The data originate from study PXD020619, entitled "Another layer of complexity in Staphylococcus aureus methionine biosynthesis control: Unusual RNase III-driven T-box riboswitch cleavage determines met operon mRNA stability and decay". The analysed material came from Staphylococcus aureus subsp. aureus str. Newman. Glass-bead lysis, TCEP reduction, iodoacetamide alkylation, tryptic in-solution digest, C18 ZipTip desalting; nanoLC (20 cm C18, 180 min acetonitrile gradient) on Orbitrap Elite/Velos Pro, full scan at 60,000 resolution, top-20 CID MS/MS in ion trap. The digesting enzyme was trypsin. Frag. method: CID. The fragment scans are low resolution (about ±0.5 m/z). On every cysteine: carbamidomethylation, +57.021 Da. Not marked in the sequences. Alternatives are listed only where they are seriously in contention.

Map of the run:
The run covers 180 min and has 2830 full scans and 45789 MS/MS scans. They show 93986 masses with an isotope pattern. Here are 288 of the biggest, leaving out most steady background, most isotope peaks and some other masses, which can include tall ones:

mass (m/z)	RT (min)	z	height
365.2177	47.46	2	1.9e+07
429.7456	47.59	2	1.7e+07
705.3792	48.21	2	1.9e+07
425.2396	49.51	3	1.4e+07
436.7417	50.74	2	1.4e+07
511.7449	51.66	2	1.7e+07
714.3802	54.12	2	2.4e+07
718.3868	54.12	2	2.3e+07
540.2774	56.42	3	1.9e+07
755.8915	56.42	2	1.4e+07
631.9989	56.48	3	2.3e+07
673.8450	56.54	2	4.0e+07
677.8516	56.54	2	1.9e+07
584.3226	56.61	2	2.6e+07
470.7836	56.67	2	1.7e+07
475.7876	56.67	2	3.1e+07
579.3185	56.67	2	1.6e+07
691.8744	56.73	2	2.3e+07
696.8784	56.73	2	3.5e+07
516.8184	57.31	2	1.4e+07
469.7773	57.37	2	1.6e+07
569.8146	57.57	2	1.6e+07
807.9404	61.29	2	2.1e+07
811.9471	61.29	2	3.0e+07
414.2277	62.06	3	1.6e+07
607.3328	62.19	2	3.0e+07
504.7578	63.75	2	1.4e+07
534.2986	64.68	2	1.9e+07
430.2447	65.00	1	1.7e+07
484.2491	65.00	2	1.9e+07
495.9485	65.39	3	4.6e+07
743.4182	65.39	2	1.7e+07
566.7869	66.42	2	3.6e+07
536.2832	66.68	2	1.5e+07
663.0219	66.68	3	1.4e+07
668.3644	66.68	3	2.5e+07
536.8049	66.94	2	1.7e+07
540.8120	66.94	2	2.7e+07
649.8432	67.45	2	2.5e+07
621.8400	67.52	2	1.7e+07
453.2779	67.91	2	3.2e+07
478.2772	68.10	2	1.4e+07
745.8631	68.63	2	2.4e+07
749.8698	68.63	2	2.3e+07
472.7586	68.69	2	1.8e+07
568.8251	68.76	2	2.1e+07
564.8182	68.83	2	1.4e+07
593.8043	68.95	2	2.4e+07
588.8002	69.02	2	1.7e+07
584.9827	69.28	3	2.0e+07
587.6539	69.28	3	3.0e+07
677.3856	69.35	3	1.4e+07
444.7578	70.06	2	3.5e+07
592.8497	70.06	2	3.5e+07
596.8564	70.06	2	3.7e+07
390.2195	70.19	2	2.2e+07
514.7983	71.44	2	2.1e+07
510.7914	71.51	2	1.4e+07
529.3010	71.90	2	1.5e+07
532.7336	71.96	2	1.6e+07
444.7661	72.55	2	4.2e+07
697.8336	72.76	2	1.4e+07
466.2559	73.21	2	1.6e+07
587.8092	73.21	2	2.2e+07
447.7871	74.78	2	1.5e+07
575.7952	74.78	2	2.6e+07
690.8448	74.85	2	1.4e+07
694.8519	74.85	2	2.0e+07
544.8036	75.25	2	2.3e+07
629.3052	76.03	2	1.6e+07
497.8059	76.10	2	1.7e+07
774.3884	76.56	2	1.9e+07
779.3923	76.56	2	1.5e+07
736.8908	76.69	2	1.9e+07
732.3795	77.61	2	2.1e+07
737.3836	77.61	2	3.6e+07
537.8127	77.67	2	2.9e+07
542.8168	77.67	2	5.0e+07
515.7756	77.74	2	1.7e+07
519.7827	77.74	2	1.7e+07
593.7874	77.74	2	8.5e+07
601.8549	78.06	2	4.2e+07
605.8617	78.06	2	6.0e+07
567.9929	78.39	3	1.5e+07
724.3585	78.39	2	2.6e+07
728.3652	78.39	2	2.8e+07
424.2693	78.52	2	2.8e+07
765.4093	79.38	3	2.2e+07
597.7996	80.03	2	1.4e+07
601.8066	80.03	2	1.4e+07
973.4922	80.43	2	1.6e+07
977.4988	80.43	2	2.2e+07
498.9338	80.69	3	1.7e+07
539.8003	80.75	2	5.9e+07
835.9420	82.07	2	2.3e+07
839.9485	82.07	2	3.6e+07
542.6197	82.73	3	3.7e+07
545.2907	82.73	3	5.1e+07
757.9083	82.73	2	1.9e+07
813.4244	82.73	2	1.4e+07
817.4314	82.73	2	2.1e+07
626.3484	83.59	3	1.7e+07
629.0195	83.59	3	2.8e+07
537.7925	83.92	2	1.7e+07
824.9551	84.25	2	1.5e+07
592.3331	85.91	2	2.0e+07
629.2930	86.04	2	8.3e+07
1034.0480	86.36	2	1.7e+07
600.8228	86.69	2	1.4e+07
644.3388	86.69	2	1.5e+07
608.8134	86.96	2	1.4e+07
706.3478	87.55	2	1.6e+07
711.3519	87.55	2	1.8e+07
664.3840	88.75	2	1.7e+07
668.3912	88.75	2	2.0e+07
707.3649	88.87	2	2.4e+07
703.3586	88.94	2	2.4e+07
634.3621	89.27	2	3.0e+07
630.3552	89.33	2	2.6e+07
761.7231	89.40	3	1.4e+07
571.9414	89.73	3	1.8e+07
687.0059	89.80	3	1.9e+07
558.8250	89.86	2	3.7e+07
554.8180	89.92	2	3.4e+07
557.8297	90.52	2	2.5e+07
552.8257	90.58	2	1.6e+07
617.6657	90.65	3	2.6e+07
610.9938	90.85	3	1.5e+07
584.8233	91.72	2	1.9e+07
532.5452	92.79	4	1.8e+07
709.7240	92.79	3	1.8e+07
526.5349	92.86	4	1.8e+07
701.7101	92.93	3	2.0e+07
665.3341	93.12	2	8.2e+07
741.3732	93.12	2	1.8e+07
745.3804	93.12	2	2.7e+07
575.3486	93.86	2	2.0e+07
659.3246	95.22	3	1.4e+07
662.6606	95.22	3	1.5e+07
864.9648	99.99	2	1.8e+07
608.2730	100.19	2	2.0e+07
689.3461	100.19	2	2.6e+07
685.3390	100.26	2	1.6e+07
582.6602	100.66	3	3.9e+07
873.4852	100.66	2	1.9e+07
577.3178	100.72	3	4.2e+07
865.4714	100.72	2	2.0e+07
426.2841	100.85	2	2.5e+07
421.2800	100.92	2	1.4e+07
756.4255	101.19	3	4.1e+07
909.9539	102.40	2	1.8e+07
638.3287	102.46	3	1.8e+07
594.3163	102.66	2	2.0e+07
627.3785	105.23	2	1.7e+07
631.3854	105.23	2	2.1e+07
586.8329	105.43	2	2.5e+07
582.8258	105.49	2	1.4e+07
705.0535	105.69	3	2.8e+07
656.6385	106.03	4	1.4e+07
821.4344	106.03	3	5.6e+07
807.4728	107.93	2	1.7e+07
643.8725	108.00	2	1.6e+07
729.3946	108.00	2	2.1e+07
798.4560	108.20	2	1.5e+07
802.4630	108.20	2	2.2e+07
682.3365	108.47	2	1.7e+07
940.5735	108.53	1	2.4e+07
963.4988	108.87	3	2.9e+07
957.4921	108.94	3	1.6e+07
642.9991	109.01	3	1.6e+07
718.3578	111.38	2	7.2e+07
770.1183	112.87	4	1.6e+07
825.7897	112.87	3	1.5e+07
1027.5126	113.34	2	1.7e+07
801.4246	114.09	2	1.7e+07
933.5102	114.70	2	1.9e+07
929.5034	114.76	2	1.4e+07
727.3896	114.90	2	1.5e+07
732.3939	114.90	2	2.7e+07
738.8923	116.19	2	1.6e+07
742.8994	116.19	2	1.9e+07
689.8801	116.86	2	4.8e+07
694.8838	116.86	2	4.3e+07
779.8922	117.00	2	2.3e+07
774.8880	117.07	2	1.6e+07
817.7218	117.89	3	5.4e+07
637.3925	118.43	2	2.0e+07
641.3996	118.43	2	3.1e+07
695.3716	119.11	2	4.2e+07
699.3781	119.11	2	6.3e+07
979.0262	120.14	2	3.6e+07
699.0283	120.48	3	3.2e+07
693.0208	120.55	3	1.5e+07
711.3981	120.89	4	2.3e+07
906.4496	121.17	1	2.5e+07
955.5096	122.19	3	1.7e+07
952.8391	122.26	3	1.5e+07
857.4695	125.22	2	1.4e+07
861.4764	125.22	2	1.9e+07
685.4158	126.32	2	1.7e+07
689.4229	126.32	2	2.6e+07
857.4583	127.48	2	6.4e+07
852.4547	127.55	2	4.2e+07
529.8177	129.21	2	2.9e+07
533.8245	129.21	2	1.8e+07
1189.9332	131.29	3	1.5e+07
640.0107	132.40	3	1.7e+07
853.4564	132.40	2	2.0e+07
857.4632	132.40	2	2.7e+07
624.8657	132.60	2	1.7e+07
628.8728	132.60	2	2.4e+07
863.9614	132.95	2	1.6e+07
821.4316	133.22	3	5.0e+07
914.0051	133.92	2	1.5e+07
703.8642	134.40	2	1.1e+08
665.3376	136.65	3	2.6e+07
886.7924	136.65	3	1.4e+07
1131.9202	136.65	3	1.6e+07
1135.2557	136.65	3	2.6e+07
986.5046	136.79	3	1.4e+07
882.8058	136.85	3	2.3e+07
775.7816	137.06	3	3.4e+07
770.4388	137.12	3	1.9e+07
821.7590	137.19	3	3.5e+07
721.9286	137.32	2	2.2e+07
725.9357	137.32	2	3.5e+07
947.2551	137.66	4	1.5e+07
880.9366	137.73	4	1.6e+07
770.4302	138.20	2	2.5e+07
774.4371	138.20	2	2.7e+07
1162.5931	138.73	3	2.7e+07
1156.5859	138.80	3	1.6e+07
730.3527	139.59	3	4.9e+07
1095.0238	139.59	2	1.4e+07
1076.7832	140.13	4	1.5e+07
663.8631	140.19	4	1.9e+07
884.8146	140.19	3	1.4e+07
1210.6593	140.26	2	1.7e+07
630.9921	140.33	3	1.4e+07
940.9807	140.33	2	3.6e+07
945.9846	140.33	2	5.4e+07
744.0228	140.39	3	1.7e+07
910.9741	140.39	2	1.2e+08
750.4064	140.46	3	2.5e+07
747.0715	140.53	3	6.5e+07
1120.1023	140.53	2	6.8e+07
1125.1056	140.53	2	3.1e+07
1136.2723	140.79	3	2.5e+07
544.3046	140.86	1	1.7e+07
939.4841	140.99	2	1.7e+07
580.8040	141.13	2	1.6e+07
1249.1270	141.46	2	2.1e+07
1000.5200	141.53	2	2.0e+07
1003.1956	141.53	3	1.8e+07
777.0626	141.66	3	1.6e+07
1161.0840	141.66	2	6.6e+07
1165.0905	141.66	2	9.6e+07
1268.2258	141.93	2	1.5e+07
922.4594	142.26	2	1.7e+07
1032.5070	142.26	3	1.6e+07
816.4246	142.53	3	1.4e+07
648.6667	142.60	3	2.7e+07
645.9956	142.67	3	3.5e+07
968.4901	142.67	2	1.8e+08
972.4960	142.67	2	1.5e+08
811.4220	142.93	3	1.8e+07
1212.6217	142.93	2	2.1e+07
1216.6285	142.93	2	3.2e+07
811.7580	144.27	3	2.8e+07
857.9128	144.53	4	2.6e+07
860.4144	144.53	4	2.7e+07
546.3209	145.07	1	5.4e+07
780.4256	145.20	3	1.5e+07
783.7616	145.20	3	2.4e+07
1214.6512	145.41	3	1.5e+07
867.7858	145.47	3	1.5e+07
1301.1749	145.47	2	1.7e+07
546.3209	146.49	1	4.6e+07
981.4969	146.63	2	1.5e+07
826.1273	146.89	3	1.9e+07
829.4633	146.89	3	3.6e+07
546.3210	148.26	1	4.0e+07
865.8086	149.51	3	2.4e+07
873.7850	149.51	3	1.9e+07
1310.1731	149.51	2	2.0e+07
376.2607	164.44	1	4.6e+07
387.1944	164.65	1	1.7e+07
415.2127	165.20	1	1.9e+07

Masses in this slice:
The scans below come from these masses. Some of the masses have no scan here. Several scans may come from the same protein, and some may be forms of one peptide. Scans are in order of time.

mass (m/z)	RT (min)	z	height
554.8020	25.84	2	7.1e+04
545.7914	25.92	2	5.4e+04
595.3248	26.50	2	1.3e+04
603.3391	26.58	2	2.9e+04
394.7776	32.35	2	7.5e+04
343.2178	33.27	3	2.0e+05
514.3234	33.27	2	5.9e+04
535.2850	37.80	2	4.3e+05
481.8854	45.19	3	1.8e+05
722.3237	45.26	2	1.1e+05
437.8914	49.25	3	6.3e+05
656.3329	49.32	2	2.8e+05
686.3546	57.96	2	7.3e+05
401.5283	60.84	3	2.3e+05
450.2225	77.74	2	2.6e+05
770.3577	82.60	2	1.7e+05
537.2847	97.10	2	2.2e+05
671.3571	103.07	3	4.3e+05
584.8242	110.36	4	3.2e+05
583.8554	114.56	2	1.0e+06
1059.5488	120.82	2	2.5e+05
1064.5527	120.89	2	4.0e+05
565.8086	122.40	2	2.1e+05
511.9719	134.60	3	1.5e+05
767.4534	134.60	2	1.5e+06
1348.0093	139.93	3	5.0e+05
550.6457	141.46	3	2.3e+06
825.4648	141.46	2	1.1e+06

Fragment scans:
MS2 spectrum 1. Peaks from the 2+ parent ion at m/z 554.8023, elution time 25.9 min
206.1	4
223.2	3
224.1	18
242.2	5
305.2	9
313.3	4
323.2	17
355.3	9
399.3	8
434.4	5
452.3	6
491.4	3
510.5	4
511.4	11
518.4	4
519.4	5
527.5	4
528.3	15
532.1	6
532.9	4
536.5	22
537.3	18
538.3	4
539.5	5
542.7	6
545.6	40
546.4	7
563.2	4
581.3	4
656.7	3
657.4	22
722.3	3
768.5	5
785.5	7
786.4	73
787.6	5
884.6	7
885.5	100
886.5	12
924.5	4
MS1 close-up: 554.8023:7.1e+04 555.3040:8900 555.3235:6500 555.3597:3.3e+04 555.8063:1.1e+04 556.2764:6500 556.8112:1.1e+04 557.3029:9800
Ions assigned: y3 +TLR(+10.01) 399.3; y4 +E 528.3; y5 +E 657.4; y6 +E 786.4; y7 +V 885.5; b2 +SK(+8.01) 224.1; b3 +V 323.2; b4 +E 452.3; b5 +E 581.3; b8 +ETL 924.5; y6-18 768.5; b2-18 206.1; b3-18 305.2; y8^2+ or y4-17 511.4; p-18^2+ 545.6; y6 iso1 787.6; y7 iso1 886.5
Putative peptide: SK(+8.01)VEEETLR(+10.01)
Confidence in the match: almost certain

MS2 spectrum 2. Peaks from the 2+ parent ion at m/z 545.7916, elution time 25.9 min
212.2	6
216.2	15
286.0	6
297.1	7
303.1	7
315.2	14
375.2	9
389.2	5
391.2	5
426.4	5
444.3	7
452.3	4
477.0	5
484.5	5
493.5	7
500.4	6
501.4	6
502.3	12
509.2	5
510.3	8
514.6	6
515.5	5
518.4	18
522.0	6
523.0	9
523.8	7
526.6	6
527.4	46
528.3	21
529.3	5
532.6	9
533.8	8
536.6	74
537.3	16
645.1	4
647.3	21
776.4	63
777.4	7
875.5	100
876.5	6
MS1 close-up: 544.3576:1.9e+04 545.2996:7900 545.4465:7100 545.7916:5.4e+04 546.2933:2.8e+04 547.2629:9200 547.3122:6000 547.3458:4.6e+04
Ions assigned: y3 +TLR 389.2; y4 +E 518.4; y5 +E 647.3; y6 +E 776.4; y7 +V 875.5; y8^2+ +K 502.3; b2 +SK 216.2; b3 +V 315.2; b4 +E 444.3; y4-18 500.4; y4-17 501.4; b4-18 426.4; p-18^2+ 536.6; y6 iso1 777.4; y7 iso1 876.5
Putative peptide: SKVEEETLR
Confidence in the match: almost certain

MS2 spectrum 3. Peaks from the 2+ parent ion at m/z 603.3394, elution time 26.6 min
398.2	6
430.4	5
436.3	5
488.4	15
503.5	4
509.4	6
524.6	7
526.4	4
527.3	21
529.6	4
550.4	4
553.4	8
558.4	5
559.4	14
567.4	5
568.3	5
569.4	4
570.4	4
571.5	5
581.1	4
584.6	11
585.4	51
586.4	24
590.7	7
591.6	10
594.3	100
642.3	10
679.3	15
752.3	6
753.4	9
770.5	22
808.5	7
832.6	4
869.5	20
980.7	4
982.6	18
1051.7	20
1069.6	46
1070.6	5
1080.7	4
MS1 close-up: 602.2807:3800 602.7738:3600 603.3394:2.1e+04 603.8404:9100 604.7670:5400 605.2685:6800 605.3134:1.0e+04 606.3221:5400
Ions assigned: y4 398.2; y5 +E 527.3; y6 +D 642.3; y7 +Q 770.5; y8 +V 869.5; y9 +L 982.6; y10 +S 1069.6; b4 436.3; b6 +QD 679.3; b7 +E 808.5; b9 +AT 980.7; b10 +A 1051.7; y5-18 509.4; y7-17 753.4; p-18^2+ 594.3; y10 iso1 1070.6
Putative peptide: K(+8.01)SLVQDEATAK(+8.01)
Confidence in the match: almost certain

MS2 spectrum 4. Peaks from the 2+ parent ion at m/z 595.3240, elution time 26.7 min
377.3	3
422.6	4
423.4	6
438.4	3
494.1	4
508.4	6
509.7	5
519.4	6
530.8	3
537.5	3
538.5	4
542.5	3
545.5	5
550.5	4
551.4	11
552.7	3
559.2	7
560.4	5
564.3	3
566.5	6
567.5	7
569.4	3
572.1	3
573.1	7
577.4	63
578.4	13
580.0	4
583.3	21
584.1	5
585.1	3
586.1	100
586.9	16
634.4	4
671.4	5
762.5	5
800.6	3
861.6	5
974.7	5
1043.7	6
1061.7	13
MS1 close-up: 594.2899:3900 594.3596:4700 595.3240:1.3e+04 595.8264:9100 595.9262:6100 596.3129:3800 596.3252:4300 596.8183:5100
Ions assigned: y5 519.4; y6 +D 634.4; y7 +Q 762.5; y8 +V 861.6; y9 +L 974.7; y10 +S 1061.7; b6 671.4; b7 +E 800.6; b5-18 538.5; p-18^2+ 586.1
Putative peptide: KSLVQDEATAK
Confidence in the match: almost certain

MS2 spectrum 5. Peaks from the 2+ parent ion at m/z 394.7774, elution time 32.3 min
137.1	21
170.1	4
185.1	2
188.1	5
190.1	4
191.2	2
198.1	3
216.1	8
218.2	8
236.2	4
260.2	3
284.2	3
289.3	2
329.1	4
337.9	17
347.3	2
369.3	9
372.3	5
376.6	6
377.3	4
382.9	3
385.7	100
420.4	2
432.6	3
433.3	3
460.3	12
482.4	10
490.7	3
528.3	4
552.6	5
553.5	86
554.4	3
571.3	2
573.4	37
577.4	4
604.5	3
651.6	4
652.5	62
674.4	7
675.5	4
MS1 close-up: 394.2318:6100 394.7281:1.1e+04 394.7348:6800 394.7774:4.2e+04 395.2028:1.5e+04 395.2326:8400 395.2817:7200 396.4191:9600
Ions assigned: y1 +R(+10.01) 185.1; y3 +AL 369.3; y4 +I 482.4; y5 +A 553.5; y6 +V 652.5; b2 +K(+8.01)V 236.2; b4 +AI 420.4; b6 +AL 604.5; b2-18 218.2; b3-18 289.3; p-18^2+ 385.7; y5 iso1 554.4
Putative peptide: K(+8.01)VAIALR(+10.01)
Confidence in the match: almost certain

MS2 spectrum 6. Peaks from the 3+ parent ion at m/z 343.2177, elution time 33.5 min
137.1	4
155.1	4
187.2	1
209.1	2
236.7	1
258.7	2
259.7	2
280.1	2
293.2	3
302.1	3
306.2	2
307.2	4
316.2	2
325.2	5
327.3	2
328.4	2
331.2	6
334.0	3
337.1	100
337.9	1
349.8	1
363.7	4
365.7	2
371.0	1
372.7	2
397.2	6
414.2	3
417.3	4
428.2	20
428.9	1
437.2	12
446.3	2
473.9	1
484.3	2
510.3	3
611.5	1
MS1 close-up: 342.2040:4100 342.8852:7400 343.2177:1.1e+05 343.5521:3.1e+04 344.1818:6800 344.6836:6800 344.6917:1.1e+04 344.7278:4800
Ions assigned: y1 +K(+8.01) 155.1; y3 +LE 397.2; y4 +I 510.3; y5^2+ +T 306.2; b2 +R(+10.01)L 280.1; b3 +H 417.3; b3^2+ 209.1; b4^2+ +T 259.7; b5^2+ +I 316.2; b6^2+ +L 372.7; b7^2+ +E 437.2; y1-18 137.1; b7-18^2+ 428.2; p-18^3+ 337.1
Putative peptide: R(+10.01)LHTILEK(+8.01)
Confidence in the match: almost certain

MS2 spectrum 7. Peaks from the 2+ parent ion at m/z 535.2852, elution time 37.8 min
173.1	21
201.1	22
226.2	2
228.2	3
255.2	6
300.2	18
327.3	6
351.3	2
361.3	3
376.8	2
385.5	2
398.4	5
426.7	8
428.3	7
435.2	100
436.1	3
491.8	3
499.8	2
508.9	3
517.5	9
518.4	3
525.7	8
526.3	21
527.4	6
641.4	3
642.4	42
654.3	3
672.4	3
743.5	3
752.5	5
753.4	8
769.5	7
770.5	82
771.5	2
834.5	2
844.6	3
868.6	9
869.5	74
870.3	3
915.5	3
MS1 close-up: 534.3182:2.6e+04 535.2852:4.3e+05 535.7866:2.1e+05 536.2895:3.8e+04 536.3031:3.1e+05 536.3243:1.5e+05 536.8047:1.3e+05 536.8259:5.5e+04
Compared with scan 3, the neutral mass is about 136.11 Da lighter. Shared peaks include that scan's y4, y6, y7 and y8. Shifted by that mass: that scan's b4 to 300.2 (b3 here), b7 to 672.4 (b6 here), b9 to 844.6 (b8 here), b10 to 915.5 (b9 here).
Ions assigned: y2 +AK(+8.01) 226.2; y3 +T 327.3; y4 +A 398.4; y6 +DE 642.4; y7 +Q 770.5; y8 +V 869.5; y8^2+ 435.2; y9^2+ +L 491.8; b2 +SL 201.1; b3 +V 300.2; b4 +Q 428.3; b6 +DE 672.4; b7 +A 743.5; b8 +T 844.6; b9 +A 915.5; y7-18 752.5; y7-17 753.4; a2 173.1; y7 iso1 771.5
Putative peptide: SLVQDEATAK(+8.01)
Confidence in the match: almost certain

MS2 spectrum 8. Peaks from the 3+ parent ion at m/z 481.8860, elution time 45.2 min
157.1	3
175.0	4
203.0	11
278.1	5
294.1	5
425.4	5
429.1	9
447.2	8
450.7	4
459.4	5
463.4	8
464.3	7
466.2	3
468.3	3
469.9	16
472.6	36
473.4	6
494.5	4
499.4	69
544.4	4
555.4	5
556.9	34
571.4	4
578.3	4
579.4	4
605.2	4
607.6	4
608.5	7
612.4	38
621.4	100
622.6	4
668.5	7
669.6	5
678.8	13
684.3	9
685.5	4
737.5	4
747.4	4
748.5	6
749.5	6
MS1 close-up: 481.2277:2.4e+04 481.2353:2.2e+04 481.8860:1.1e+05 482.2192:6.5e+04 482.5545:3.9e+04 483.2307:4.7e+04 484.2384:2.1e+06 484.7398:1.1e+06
Ions assigned: y4 494.5; y5 +N 608.5; y6 +E 737.5; y8^2+ +PY 499.4; y9^2+ +D 556.9; y10^2+ +E 621.4; y11^2+ +D 678.8; b2 +SD 203.0; b4 +ED 447.2; b5 +P 544.4; y10-18^2+ 612.4; b4-18 429.1; a2 175.0
Putative peptide: SDEDPYENPHIK
Confidence in the match: almost certain

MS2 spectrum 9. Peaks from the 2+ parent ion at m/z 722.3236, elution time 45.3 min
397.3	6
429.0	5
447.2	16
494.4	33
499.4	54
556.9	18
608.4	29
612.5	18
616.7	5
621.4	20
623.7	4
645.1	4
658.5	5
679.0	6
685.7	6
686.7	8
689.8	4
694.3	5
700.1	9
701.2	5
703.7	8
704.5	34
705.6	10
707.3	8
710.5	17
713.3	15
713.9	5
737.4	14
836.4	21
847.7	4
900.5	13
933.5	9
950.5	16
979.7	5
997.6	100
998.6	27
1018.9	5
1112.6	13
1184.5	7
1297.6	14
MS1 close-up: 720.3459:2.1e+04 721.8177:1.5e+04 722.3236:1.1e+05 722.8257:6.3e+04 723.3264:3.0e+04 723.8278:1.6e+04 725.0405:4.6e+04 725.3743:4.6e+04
Same neutral mass as scan 8, in a different charge state and at about the same time. Recurring here: scan 8's b4, y4, y5, y6, y8^2+, y9^2+, y10^2+ and y11^2+.
Ions assigned: y3 +HIK 397.3; y4 +P 494.4; y5 +N 608.4; y6 +E 737.4; y7 +Y 900.5; y8 +P 997.6; y8^2+ 499.4; y9 +D 1112.6; y9^2+ 556.9; y10^2+ +E 621.4; y11^2+ +D 679.0; b4 447.2; b6 +PY 707.3; b7 +E 836.4; b8 +N 950.5; b10 +PH 1184.5; b11 +I 1297.6; y8-18 979.7; y10-18^2+ 612.5; p-18^2+ 713.3; y8 iso1 998.6
Putative peptide: SDEDPYENPHIK
Confidence in the match: almost certain

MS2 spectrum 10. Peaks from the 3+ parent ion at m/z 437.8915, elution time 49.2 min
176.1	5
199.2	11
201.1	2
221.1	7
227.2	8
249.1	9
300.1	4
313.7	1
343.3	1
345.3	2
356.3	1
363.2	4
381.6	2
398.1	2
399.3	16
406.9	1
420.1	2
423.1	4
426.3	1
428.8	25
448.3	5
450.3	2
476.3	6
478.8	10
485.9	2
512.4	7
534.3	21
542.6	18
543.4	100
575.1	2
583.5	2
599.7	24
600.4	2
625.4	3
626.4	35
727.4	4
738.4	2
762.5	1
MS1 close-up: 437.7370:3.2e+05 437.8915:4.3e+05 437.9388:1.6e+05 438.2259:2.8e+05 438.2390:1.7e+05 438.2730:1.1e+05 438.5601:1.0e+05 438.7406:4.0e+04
Ions assigned: y5^2+ 300.1; y8^2+ +GHY 478.8; y9^2+ +E 543.4; y10^2+ +L 599.7; b2 +LL 227.2; y9-18^2+ 534.3; a2 199.2
Putative peptide: LLEGHYPDTTR(+10.01)
Confidence in the match: almost certain

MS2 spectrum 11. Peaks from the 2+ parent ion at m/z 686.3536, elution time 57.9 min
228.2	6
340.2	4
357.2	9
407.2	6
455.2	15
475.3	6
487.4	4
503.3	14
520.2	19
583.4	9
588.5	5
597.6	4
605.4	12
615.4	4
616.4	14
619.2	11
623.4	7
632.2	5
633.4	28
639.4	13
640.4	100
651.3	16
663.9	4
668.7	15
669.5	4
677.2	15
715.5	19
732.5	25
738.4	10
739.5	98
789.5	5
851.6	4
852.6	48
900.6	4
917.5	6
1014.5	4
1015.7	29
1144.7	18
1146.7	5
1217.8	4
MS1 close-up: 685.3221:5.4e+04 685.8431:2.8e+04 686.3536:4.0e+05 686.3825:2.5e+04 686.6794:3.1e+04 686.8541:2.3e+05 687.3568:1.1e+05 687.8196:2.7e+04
Ions assigned: y4 455.2; y5 +Q 583.4; y6 +G 640.4; y7 +V 739.5; y8 +I 852.6; y9 +Y 1015.7; y10 +E 1144.7; b2 +LN 228.2; b3 +E 357.2; b4 +Y 520.2; b5 +I 633.4; b6 +V 732.5; b7 +G 789.5; b8 +Q 917.5; b10 +ND 1146.7; b11 +A 1217.8; y6-17 623.4; b3-17 340.2; b4-17 503.3; b5-18 615.4; b5-17 616.4; b6-17 715.5; b8-17 900.6; b9-17 1014.5; a5 605.4; p-18^2+ 677.2
Putative peptide: LNEYIVGQNDAK(+8.01)
Confidence in the match: almost certain

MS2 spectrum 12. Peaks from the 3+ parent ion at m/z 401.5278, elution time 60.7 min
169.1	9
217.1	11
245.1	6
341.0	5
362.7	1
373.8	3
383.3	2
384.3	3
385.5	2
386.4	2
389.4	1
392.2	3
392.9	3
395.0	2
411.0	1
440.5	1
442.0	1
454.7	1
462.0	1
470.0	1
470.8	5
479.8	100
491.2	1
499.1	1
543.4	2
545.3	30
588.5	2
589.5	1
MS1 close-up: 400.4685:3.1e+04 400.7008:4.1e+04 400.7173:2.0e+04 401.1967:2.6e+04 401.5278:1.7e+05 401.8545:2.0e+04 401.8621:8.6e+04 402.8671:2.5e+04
Ions assigned: y6^2+ 341.0; y8^2+ +YD 479.8; y9^2+ +M 545.3; b2 +LM 245.1; y3-18^2+ 169.1; y8-18^2+ 470.8; a2 217.1
Putative peptide: LMYDHGMIGR(+10.01)
Confidence in the match: more likely than not

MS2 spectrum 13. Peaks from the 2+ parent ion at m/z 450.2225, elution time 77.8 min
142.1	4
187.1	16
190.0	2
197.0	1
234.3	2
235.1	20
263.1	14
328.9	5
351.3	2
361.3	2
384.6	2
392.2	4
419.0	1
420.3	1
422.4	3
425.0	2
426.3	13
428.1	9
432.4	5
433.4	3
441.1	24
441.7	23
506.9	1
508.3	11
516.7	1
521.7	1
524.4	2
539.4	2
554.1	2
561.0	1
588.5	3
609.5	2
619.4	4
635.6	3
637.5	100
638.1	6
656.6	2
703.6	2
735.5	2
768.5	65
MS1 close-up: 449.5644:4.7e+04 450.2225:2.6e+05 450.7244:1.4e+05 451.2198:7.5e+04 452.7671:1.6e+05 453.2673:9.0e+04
Ions assigned: y3 +TIK 361.3; y4 +F 508.3; y5 +E 637.5; y6 +M 768.5; b2 +MM 263.1; b3 +E 392.2; y5-18 619.4; a2 235.1; p-18^2+ 441.1
Putative peptide: MMEFTIK
Confidence in the match: highly likely

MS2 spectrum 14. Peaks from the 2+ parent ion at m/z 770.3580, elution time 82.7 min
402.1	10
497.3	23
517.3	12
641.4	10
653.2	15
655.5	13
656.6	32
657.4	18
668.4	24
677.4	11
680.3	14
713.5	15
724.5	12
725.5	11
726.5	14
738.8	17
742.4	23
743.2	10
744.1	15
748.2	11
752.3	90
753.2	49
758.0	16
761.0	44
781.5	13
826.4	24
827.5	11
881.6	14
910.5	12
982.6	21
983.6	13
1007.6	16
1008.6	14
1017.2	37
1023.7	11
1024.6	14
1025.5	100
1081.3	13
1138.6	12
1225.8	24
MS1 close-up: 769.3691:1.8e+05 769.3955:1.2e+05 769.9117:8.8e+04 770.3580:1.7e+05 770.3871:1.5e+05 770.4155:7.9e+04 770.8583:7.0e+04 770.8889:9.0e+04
Ions assigned: y4 517.3; y5 +Y 680.3; y6 +T 781.5; y7 +E 910.5; y8 +D 1025.5; y9 +I 1138.6; y10 +S 1225.8; y11^2+ +Q 677.4; b4 402.1; y8-18 1007.6; b5-18 497.3; b7-17 742.4; p-18^2+ 761.0; b7-17 iso1 743.2
Putative peptide: DAQSIDETYNTFK(+8.01)
Confidence in the match: almost certain

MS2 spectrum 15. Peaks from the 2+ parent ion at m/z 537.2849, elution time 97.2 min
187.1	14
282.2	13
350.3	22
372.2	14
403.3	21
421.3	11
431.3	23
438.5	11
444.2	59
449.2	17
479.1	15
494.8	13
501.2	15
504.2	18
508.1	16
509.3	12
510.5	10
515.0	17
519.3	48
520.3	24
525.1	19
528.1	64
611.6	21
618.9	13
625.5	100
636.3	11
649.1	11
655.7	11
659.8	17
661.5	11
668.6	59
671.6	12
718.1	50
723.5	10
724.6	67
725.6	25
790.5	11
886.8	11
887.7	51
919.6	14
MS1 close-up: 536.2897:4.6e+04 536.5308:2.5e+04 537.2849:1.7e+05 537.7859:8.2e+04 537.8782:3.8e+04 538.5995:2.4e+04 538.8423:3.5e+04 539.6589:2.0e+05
Ions assigned: y4 510.5; y5 +D 625.5; y6 +V 724.6; y7 +Y 887.7; y7^2+ 444.2; b2 +AD 187.1; b3 +Y 350.3; b8 919.6; b4-18 431.3; a4 421.3; p-18^2+ 528.1; y6 iso1 725.6
Putative peptide: ADYVDEILK(+8.01)
Confidence in the match: almost certain

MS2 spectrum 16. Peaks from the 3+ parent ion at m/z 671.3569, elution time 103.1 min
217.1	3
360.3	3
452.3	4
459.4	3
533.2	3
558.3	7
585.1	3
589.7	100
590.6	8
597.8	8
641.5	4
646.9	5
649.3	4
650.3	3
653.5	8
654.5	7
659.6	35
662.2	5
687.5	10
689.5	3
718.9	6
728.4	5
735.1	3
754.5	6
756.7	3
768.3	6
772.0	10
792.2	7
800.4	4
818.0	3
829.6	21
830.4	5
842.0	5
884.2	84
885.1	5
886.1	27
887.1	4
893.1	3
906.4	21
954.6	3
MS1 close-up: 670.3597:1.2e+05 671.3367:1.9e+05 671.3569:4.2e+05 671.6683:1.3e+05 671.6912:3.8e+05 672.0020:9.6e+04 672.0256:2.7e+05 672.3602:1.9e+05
Ions assigned: y3 +ANR 360.3; y4 +V 459.4; y5 +V 558.3; y6 +E 687.5; y7 +I 800.4; y9^2+ +HQ 533.2; y11^2+ +LN 646.9; y13^2+ +SY 772.0; y14^2+ +D 829.6; y15^2+ +I 886.1; b10-18^2+ 597.8
Putative peptide: QIIDSYLNHQIEVVANR
Confidence in the match: almost certain

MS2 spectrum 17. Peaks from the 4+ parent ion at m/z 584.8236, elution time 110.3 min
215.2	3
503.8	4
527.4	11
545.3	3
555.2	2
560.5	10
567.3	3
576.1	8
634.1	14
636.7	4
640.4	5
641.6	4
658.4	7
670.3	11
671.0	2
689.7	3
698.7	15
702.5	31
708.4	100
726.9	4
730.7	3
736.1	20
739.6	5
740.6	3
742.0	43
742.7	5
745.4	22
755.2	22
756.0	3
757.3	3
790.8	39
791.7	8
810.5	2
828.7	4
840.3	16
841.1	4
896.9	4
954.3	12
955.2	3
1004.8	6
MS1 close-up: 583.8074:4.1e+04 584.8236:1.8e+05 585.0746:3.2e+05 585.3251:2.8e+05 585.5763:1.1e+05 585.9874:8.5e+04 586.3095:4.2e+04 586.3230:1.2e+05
Ions assigned: y11^2+ 634.1; y12^2+ +E 698.7; y13^2+ +L 755.2; y14^2+ +A 790.8; y15^2+ +V 840.3; y15^3+ 560.5; y17^2+ +DI 954.3; y18^2+ +T 1004.8; y18^3+ 670.3; y19^3+ +N 708.4; y20^3+ +T 742.0; b2 +LT 215.2; b5 +NTD 545.3; b6 +I 658.4; b7 +V 757.3; b6-18 640.4; b8-18 810.5; y20-18^3+ or y20-17^3+ 736.1
Putative peptide: LTNTDIVALEGEHKELEALIK
Confidence in the match: almost certain

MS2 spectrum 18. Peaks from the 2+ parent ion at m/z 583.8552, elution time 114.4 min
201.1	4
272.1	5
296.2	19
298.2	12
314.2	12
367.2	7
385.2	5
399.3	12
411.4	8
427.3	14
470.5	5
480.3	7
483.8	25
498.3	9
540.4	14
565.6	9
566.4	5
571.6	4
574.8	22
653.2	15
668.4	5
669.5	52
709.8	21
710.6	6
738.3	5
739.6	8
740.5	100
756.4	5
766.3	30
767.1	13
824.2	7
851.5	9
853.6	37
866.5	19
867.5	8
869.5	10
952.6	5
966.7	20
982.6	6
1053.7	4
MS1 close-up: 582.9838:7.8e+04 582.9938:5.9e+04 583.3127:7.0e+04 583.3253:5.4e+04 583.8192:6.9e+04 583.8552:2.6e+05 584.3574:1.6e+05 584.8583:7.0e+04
Ions assigned: y2 +LR(+10.01) 298.2; y3 +L 411.4; y4 +E 540.4; y5 +E 669.5; y6 +A 740.5; y7 +L 853.6; y8 +L 966.7; y8^2+ 483.8; y9 +S 1053.7; b2 +LS 201.1; b3 +L 314.2; b4 +L 427.3; b5 +A 498.3; b7 +EE 756.4; b8 +L 869.5; b9 +L 982.6; b3-18 296.2; b5-18 480.3; b7-18 738.3; b8-18 851.5; a4 399.3; a5 470.5; p-18^2+ 574.8
Putative peptide: LSLLAEELLR(+10.01)
Confidence in the match: almost certain

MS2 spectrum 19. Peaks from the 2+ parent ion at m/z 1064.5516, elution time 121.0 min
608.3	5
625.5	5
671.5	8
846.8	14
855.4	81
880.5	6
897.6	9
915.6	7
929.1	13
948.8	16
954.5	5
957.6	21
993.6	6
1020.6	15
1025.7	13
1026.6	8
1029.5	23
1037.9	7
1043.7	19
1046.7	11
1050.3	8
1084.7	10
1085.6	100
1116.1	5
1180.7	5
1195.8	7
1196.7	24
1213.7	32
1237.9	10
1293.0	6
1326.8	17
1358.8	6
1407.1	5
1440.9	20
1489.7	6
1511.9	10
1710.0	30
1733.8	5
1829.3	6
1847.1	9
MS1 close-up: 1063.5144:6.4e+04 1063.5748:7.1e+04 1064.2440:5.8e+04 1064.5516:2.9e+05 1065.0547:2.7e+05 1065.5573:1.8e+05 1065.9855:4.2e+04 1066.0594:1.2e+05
Ions assigned: y5 671.5; y9 1085.6; y10 +Q 1213.7; y11 +I 1326.8; y12 +N 1440.9; y13 +A 1511.9; y15 +PT 1710.0; y15^2+ 855.4; y16^2+ +F 929.1; y17^2+ +G 957.6; b9 915.6; b10 +Q 1043.7; b16 1733.8; b17 +L 1847.1; y10-18 1195.8; y10-17 1196.7; y15-18^2+ 846.8; y17-18^2+ 948.8; b9-18 897.6; b10-18 1025.7
Putative peptide: TIGFPTANIQPSDDYLLPR(+10.01)
Confidence in the match: almost certain

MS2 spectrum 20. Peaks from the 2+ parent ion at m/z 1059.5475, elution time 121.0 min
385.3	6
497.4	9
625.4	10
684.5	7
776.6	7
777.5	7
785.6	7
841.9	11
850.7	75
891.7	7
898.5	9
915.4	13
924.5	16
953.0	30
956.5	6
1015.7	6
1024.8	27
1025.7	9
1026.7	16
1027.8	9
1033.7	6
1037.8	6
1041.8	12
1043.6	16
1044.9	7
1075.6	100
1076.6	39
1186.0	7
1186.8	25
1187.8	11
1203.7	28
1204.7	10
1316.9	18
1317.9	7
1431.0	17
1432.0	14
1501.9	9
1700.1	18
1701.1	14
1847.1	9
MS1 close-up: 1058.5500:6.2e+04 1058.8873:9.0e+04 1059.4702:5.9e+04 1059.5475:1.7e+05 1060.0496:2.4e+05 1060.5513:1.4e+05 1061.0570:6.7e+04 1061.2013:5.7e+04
Against scan 19, this peptide measures about 10.01 Da lighter. Recurring here: that scan's b10. Shifted by that mass: scan 19's y9 to 1075.6, y10 to 1203.7, y11 to 1316.9, y12 to 1431.0, y13 to 1501.9.
Ions assigned: y3 +LPR 385.3; y6 +DYL 776.6; y7 +D 891.7; y9 +PS 1075.6; y10 +Q 1203.7; y11 +I 1316.9; y12 +N 1431.0; y13 +A 1501.9; y15 +PT 1700.1; y15^2+ 850.7; b10 1043.6; y10-17 1186.8; b8-17 785.6; b9-17 898.5; b10-17 1026.7; a10 1015.7; b9 or y16-18^2+ 915.4; y16 or b17 1847.1; b10-17 iso1 1027.8; y9 iso1 1076.6; y10-17 iso1 1187.8; y10 iso1 1204.7; y11 iso1 1317.9; y12 iso1 1432.0; y15 iso1 1701.1
Putative peptide: TIGFPTANIQPSDDYLLPR
Confidence in the match: almost certain

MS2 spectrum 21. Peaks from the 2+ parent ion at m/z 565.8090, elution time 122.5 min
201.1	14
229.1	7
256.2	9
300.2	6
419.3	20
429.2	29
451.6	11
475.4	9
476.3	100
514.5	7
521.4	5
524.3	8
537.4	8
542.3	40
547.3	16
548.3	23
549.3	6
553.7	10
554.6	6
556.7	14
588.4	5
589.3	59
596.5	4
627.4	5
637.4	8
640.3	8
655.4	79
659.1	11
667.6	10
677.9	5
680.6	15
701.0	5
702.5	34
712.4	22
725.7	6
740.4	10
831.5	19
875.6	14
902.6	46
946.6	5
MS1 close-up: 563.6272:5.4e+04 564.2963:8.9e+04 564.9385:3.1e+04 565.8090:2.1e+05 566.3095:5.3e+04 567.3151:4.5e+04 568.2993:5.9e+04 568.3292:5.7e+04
Ions assigned: y2 +AR(+10.01) 256.2; y3 +Y 419.3; y4 +G 476.3; y5 +L 589.3; y6 +I 702.5; y7 +E 831.5; y8 +A 902.6; b2 +DI 229.1; b3 +A 300.2; b4 +E 429.2; b5 +I 542.3; b6 +L 655.4; b7 +G 712.4; b8 +Y 875.6; b9 +A 946.6; b5-18 524.3; b6-18 637.4; a2 201.1; a6 627.4; p-18^2+ 556.7
Putative peptide: DIAEILGYAR(+10.01)
Confidence in the match: almost certain

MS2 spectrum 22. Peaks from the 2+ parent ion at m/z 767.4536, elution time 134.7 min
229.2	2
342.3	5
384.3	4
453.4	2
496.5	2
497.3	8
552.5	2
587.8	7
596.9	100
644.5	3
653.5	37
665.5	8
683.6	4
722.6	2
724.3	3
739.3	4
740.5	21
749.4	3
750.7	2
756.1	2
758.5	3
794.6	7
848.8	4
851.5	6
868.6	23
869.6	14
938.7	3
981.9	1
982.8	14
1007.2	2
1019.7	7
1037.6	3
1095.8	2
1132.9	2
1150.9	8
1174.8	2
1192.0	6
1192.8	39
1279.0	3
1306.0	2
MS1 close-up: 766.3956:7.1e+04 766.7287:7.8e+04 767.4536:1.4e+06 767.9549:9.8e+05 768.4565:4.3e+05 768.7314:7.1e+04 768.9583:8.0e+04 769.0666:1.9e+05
Ions assigned: y3 +QTK(+8.01) 384.3; y4 +I 497.3; y6 +SV 683.6; y7 +G 740.5; y8 +E 869.6; y9 +L 982.8; y11 +PI 1192.8; y11^2+ 596.9; y12 +L 1306.0; y12^2+ 653.5; b3 +DIL 342.3; b5 +PI 552.5; b6 +L 665.5; b7 +E 794.6; b9 +GS 938.7; b10 +V 1037.6; b11 +I 1150.9; b12 +Q 1279.0; y7-18 722.6; y11-18 1174.8; y12-18^2+ 644.5; b10-18 1019.7; p-18^2+ 758.5
Putative peptide: DILPILEGSVIQTK(+8.01)
Confidence in the match: almost certain

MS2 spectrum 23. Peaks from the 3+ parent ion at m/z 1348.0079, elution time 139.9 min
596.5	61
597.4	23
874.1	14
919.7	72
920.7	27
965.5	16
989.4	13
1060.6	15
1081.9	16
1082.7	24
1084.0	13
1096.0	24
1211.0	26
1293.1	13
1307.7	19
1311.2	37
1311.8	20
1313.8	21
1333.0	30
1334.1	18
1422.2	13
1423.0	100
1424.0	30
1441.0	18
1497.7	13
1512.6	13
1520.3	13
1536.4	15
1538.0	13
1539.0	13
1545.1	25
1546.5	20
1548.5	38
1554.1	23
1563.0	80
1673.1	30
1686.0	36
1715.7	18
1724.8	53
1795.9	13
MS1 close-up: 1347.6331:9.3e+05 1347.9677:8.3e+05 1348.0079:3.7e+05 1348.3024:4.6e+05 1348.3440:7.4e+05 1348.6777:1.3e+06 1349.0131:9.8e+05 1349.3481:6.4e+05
Ions assigned: y5 596.5; y8 +PLL 919.7; y9 +Y 1082.7; y10 +Q 1211.0; y12 +PD 1423.0; y13 +D 1538.0; y26^2+ 1441.0; y27^2+ +L 1497.7; y28-18^2+ 1539.0; y5 iso1 597.4; y8 iso1 920.7; y12 iso1 1424.0
Putative peptide: LSTNEQFQTLITSGHSEFNLSGLDPDQYPLLPQVSR(+10.01)
Confidence in the match: highly likely

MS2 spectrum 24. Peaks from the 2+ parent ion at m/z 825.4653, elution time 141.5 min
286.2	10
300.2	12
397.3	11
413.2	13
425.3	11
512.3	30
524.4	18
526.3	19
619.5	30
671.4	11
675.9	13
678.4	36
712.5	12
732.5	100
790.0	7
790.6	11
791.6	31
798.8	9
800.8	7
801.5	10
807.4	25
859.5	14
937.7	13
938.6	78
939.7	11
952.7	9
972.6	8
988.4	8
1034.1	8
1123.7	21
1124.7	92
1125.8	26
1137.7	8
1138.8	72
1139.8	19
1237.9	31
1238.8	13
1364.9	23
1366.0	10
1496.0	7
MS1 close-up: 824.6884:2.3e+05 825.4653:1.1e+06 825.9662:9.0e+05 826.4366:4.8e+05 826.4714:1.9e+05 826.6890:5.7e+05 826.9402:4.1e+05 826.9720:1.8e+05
Ions assigned: y2 +MK(+8.01) 286.2; y4 +PE 512.3; y5 +R(+10.01) 678.4; y6 +L 791.6; y7 +F 938.6; y8 +W 1124.7; y9 +L 1237.9; y9^2+ 619.5; y10^2+ +L 675.9; y11^2+ +L 732.5; y12^2+ +D 790.0; b3 +ADL 300.2; b4 +L 413.2; b5 +L 526.3; b6 +W 712.5; b7 +F 859.5; b8 +L 972.6; b9 +R(+10.01) 1138.8; b11 +PE 1364.9; b12 +M 1496.0; y3-18 397.3; y7 iso1 939.7; y8 iso1 1125.8; b9 iso1 1139.8; y9 iso1 1238.8; b11 iso1 1366.0
Putative peptide: ADLLLWFLR(+10.01)PEMK(+8.01)
Confidence in the match: almost certain

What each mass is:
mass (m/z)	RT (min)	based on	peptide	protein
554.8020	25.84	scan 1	SK(+8.01)VEEETLR(+10.01)	parC
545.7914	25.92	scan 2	SKVEEETLR	parC
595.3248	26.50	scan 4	KSLVQDEATAK	hslU
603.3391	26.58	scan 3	K(+8.01)SLVQDEATAK(+8.01)	hslU
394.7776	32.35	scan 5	K(+8.01)VAIALR(+10.01)	hslU
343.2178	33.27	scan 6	R(+10.01)LHTILEK(+8.01)	hslU
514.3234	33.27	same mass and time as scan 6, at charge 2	R(+10.01)LHTILEK(+8.01)	hslU
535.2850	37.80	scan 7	SLVQDEATAK(+8.01)	hslU
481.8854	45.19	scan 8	SDEDPYENPHIK	chdC
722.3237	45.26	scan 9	SDEDPYENPHIK	chdC
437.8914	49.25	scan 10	LLEGHYPDTTR(+10.01)	dnaN
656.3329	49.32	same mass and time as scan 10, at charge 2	LLEGHYPDTTR(+10.01)	dnaN
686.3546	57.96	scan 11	LNEYIVGQNDAK(+8.01)	hslU
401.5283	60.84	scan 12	LMYDHGMIGR(+10.01) (uncertain)	chdC, if the peptide is right
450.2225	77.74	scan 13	MMEFTIK	dnaN
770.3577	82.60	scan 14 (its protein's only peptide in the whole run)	DAQSIDETYNTFK(+8.01)	Iron compound ABC transporter, iron compound-binding protein (A0A0H3K6J6) (rests on one peptide)
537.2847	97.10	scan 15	ADYVDEILK(+8.01)	Phage anti-repressor protein (A0A0H3KC58)
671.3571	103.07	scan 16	QIIDSYLNHQIEVVANR	parC
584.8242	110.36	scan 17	LTNTDIVALEGEHKELEALIK	parC
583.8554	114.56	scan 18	LSLLAEELLR(+10.01)	parC
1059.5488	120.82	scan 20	TIGFPTANIQPSDDYLLPR	ribF
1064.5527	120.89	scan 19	TIGFPTANIQPSDDYLLPR(+10.01)	ribF
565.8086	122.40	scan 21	DIAEILGYAR(+10.01)	Phage anti-repressor protein (A0A0H3KC58)
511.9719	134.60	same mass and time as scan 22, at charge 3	DILPILEGSVIQTK(+8.01)	hslU
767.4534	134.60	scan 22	DILPILEGSVIQTK(+8.01)	hslU
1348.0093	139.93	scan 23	LSTNEQFQTLITSGHSEFNLSGLDPDQYPLLPQVSR(+10.01)	dnaN
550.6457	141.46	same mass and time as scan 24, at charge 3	ADLLLWFLR(+10.01)PEMK(+8.01)	chdC
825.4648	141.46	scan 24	ADLLLWFLR(+10.01)PEMK(+8.01)	chdC

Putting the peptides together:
- Scans 1, 2, 16, 17 and 18: 4 peptides of DNA topoisomerase 4 subunit A (parC, Q93KF4). These scans cover residues 124-133, 241-249, 345-361 and 428-448 of its 800 residues.
- Scans 3, 4, 5, 6, 7, 11 and 22: 6 peptides of ATP-dependent protease ATPase subunit HslU (hslU, A6QGF4). These scans cover residues 17-28, 30-36, 120-130, 304-317 and 418-425 of its 467 residues.
- Scans 8, 9 and 24: 2 peptides of Coproheme decarboxylase (chdC, A6QEP0). These scans cover residues 68-80 and 118-129 of its 250 residues. Scan 12 may belong here too.
- Scans 10, 13 and 23: 3 peptides of Beta sliding clamp (dnaN, P0A024). These scans cover residues 1-7, 97-132 and 244-254 of its 377 residues.
- Scans 15 and 21: 2 peptides of Phage anti-repressor protein (NWMN_0995, A0A0H3KC58). These scans cover residues 29-38 and 159-167 of its 262 residues.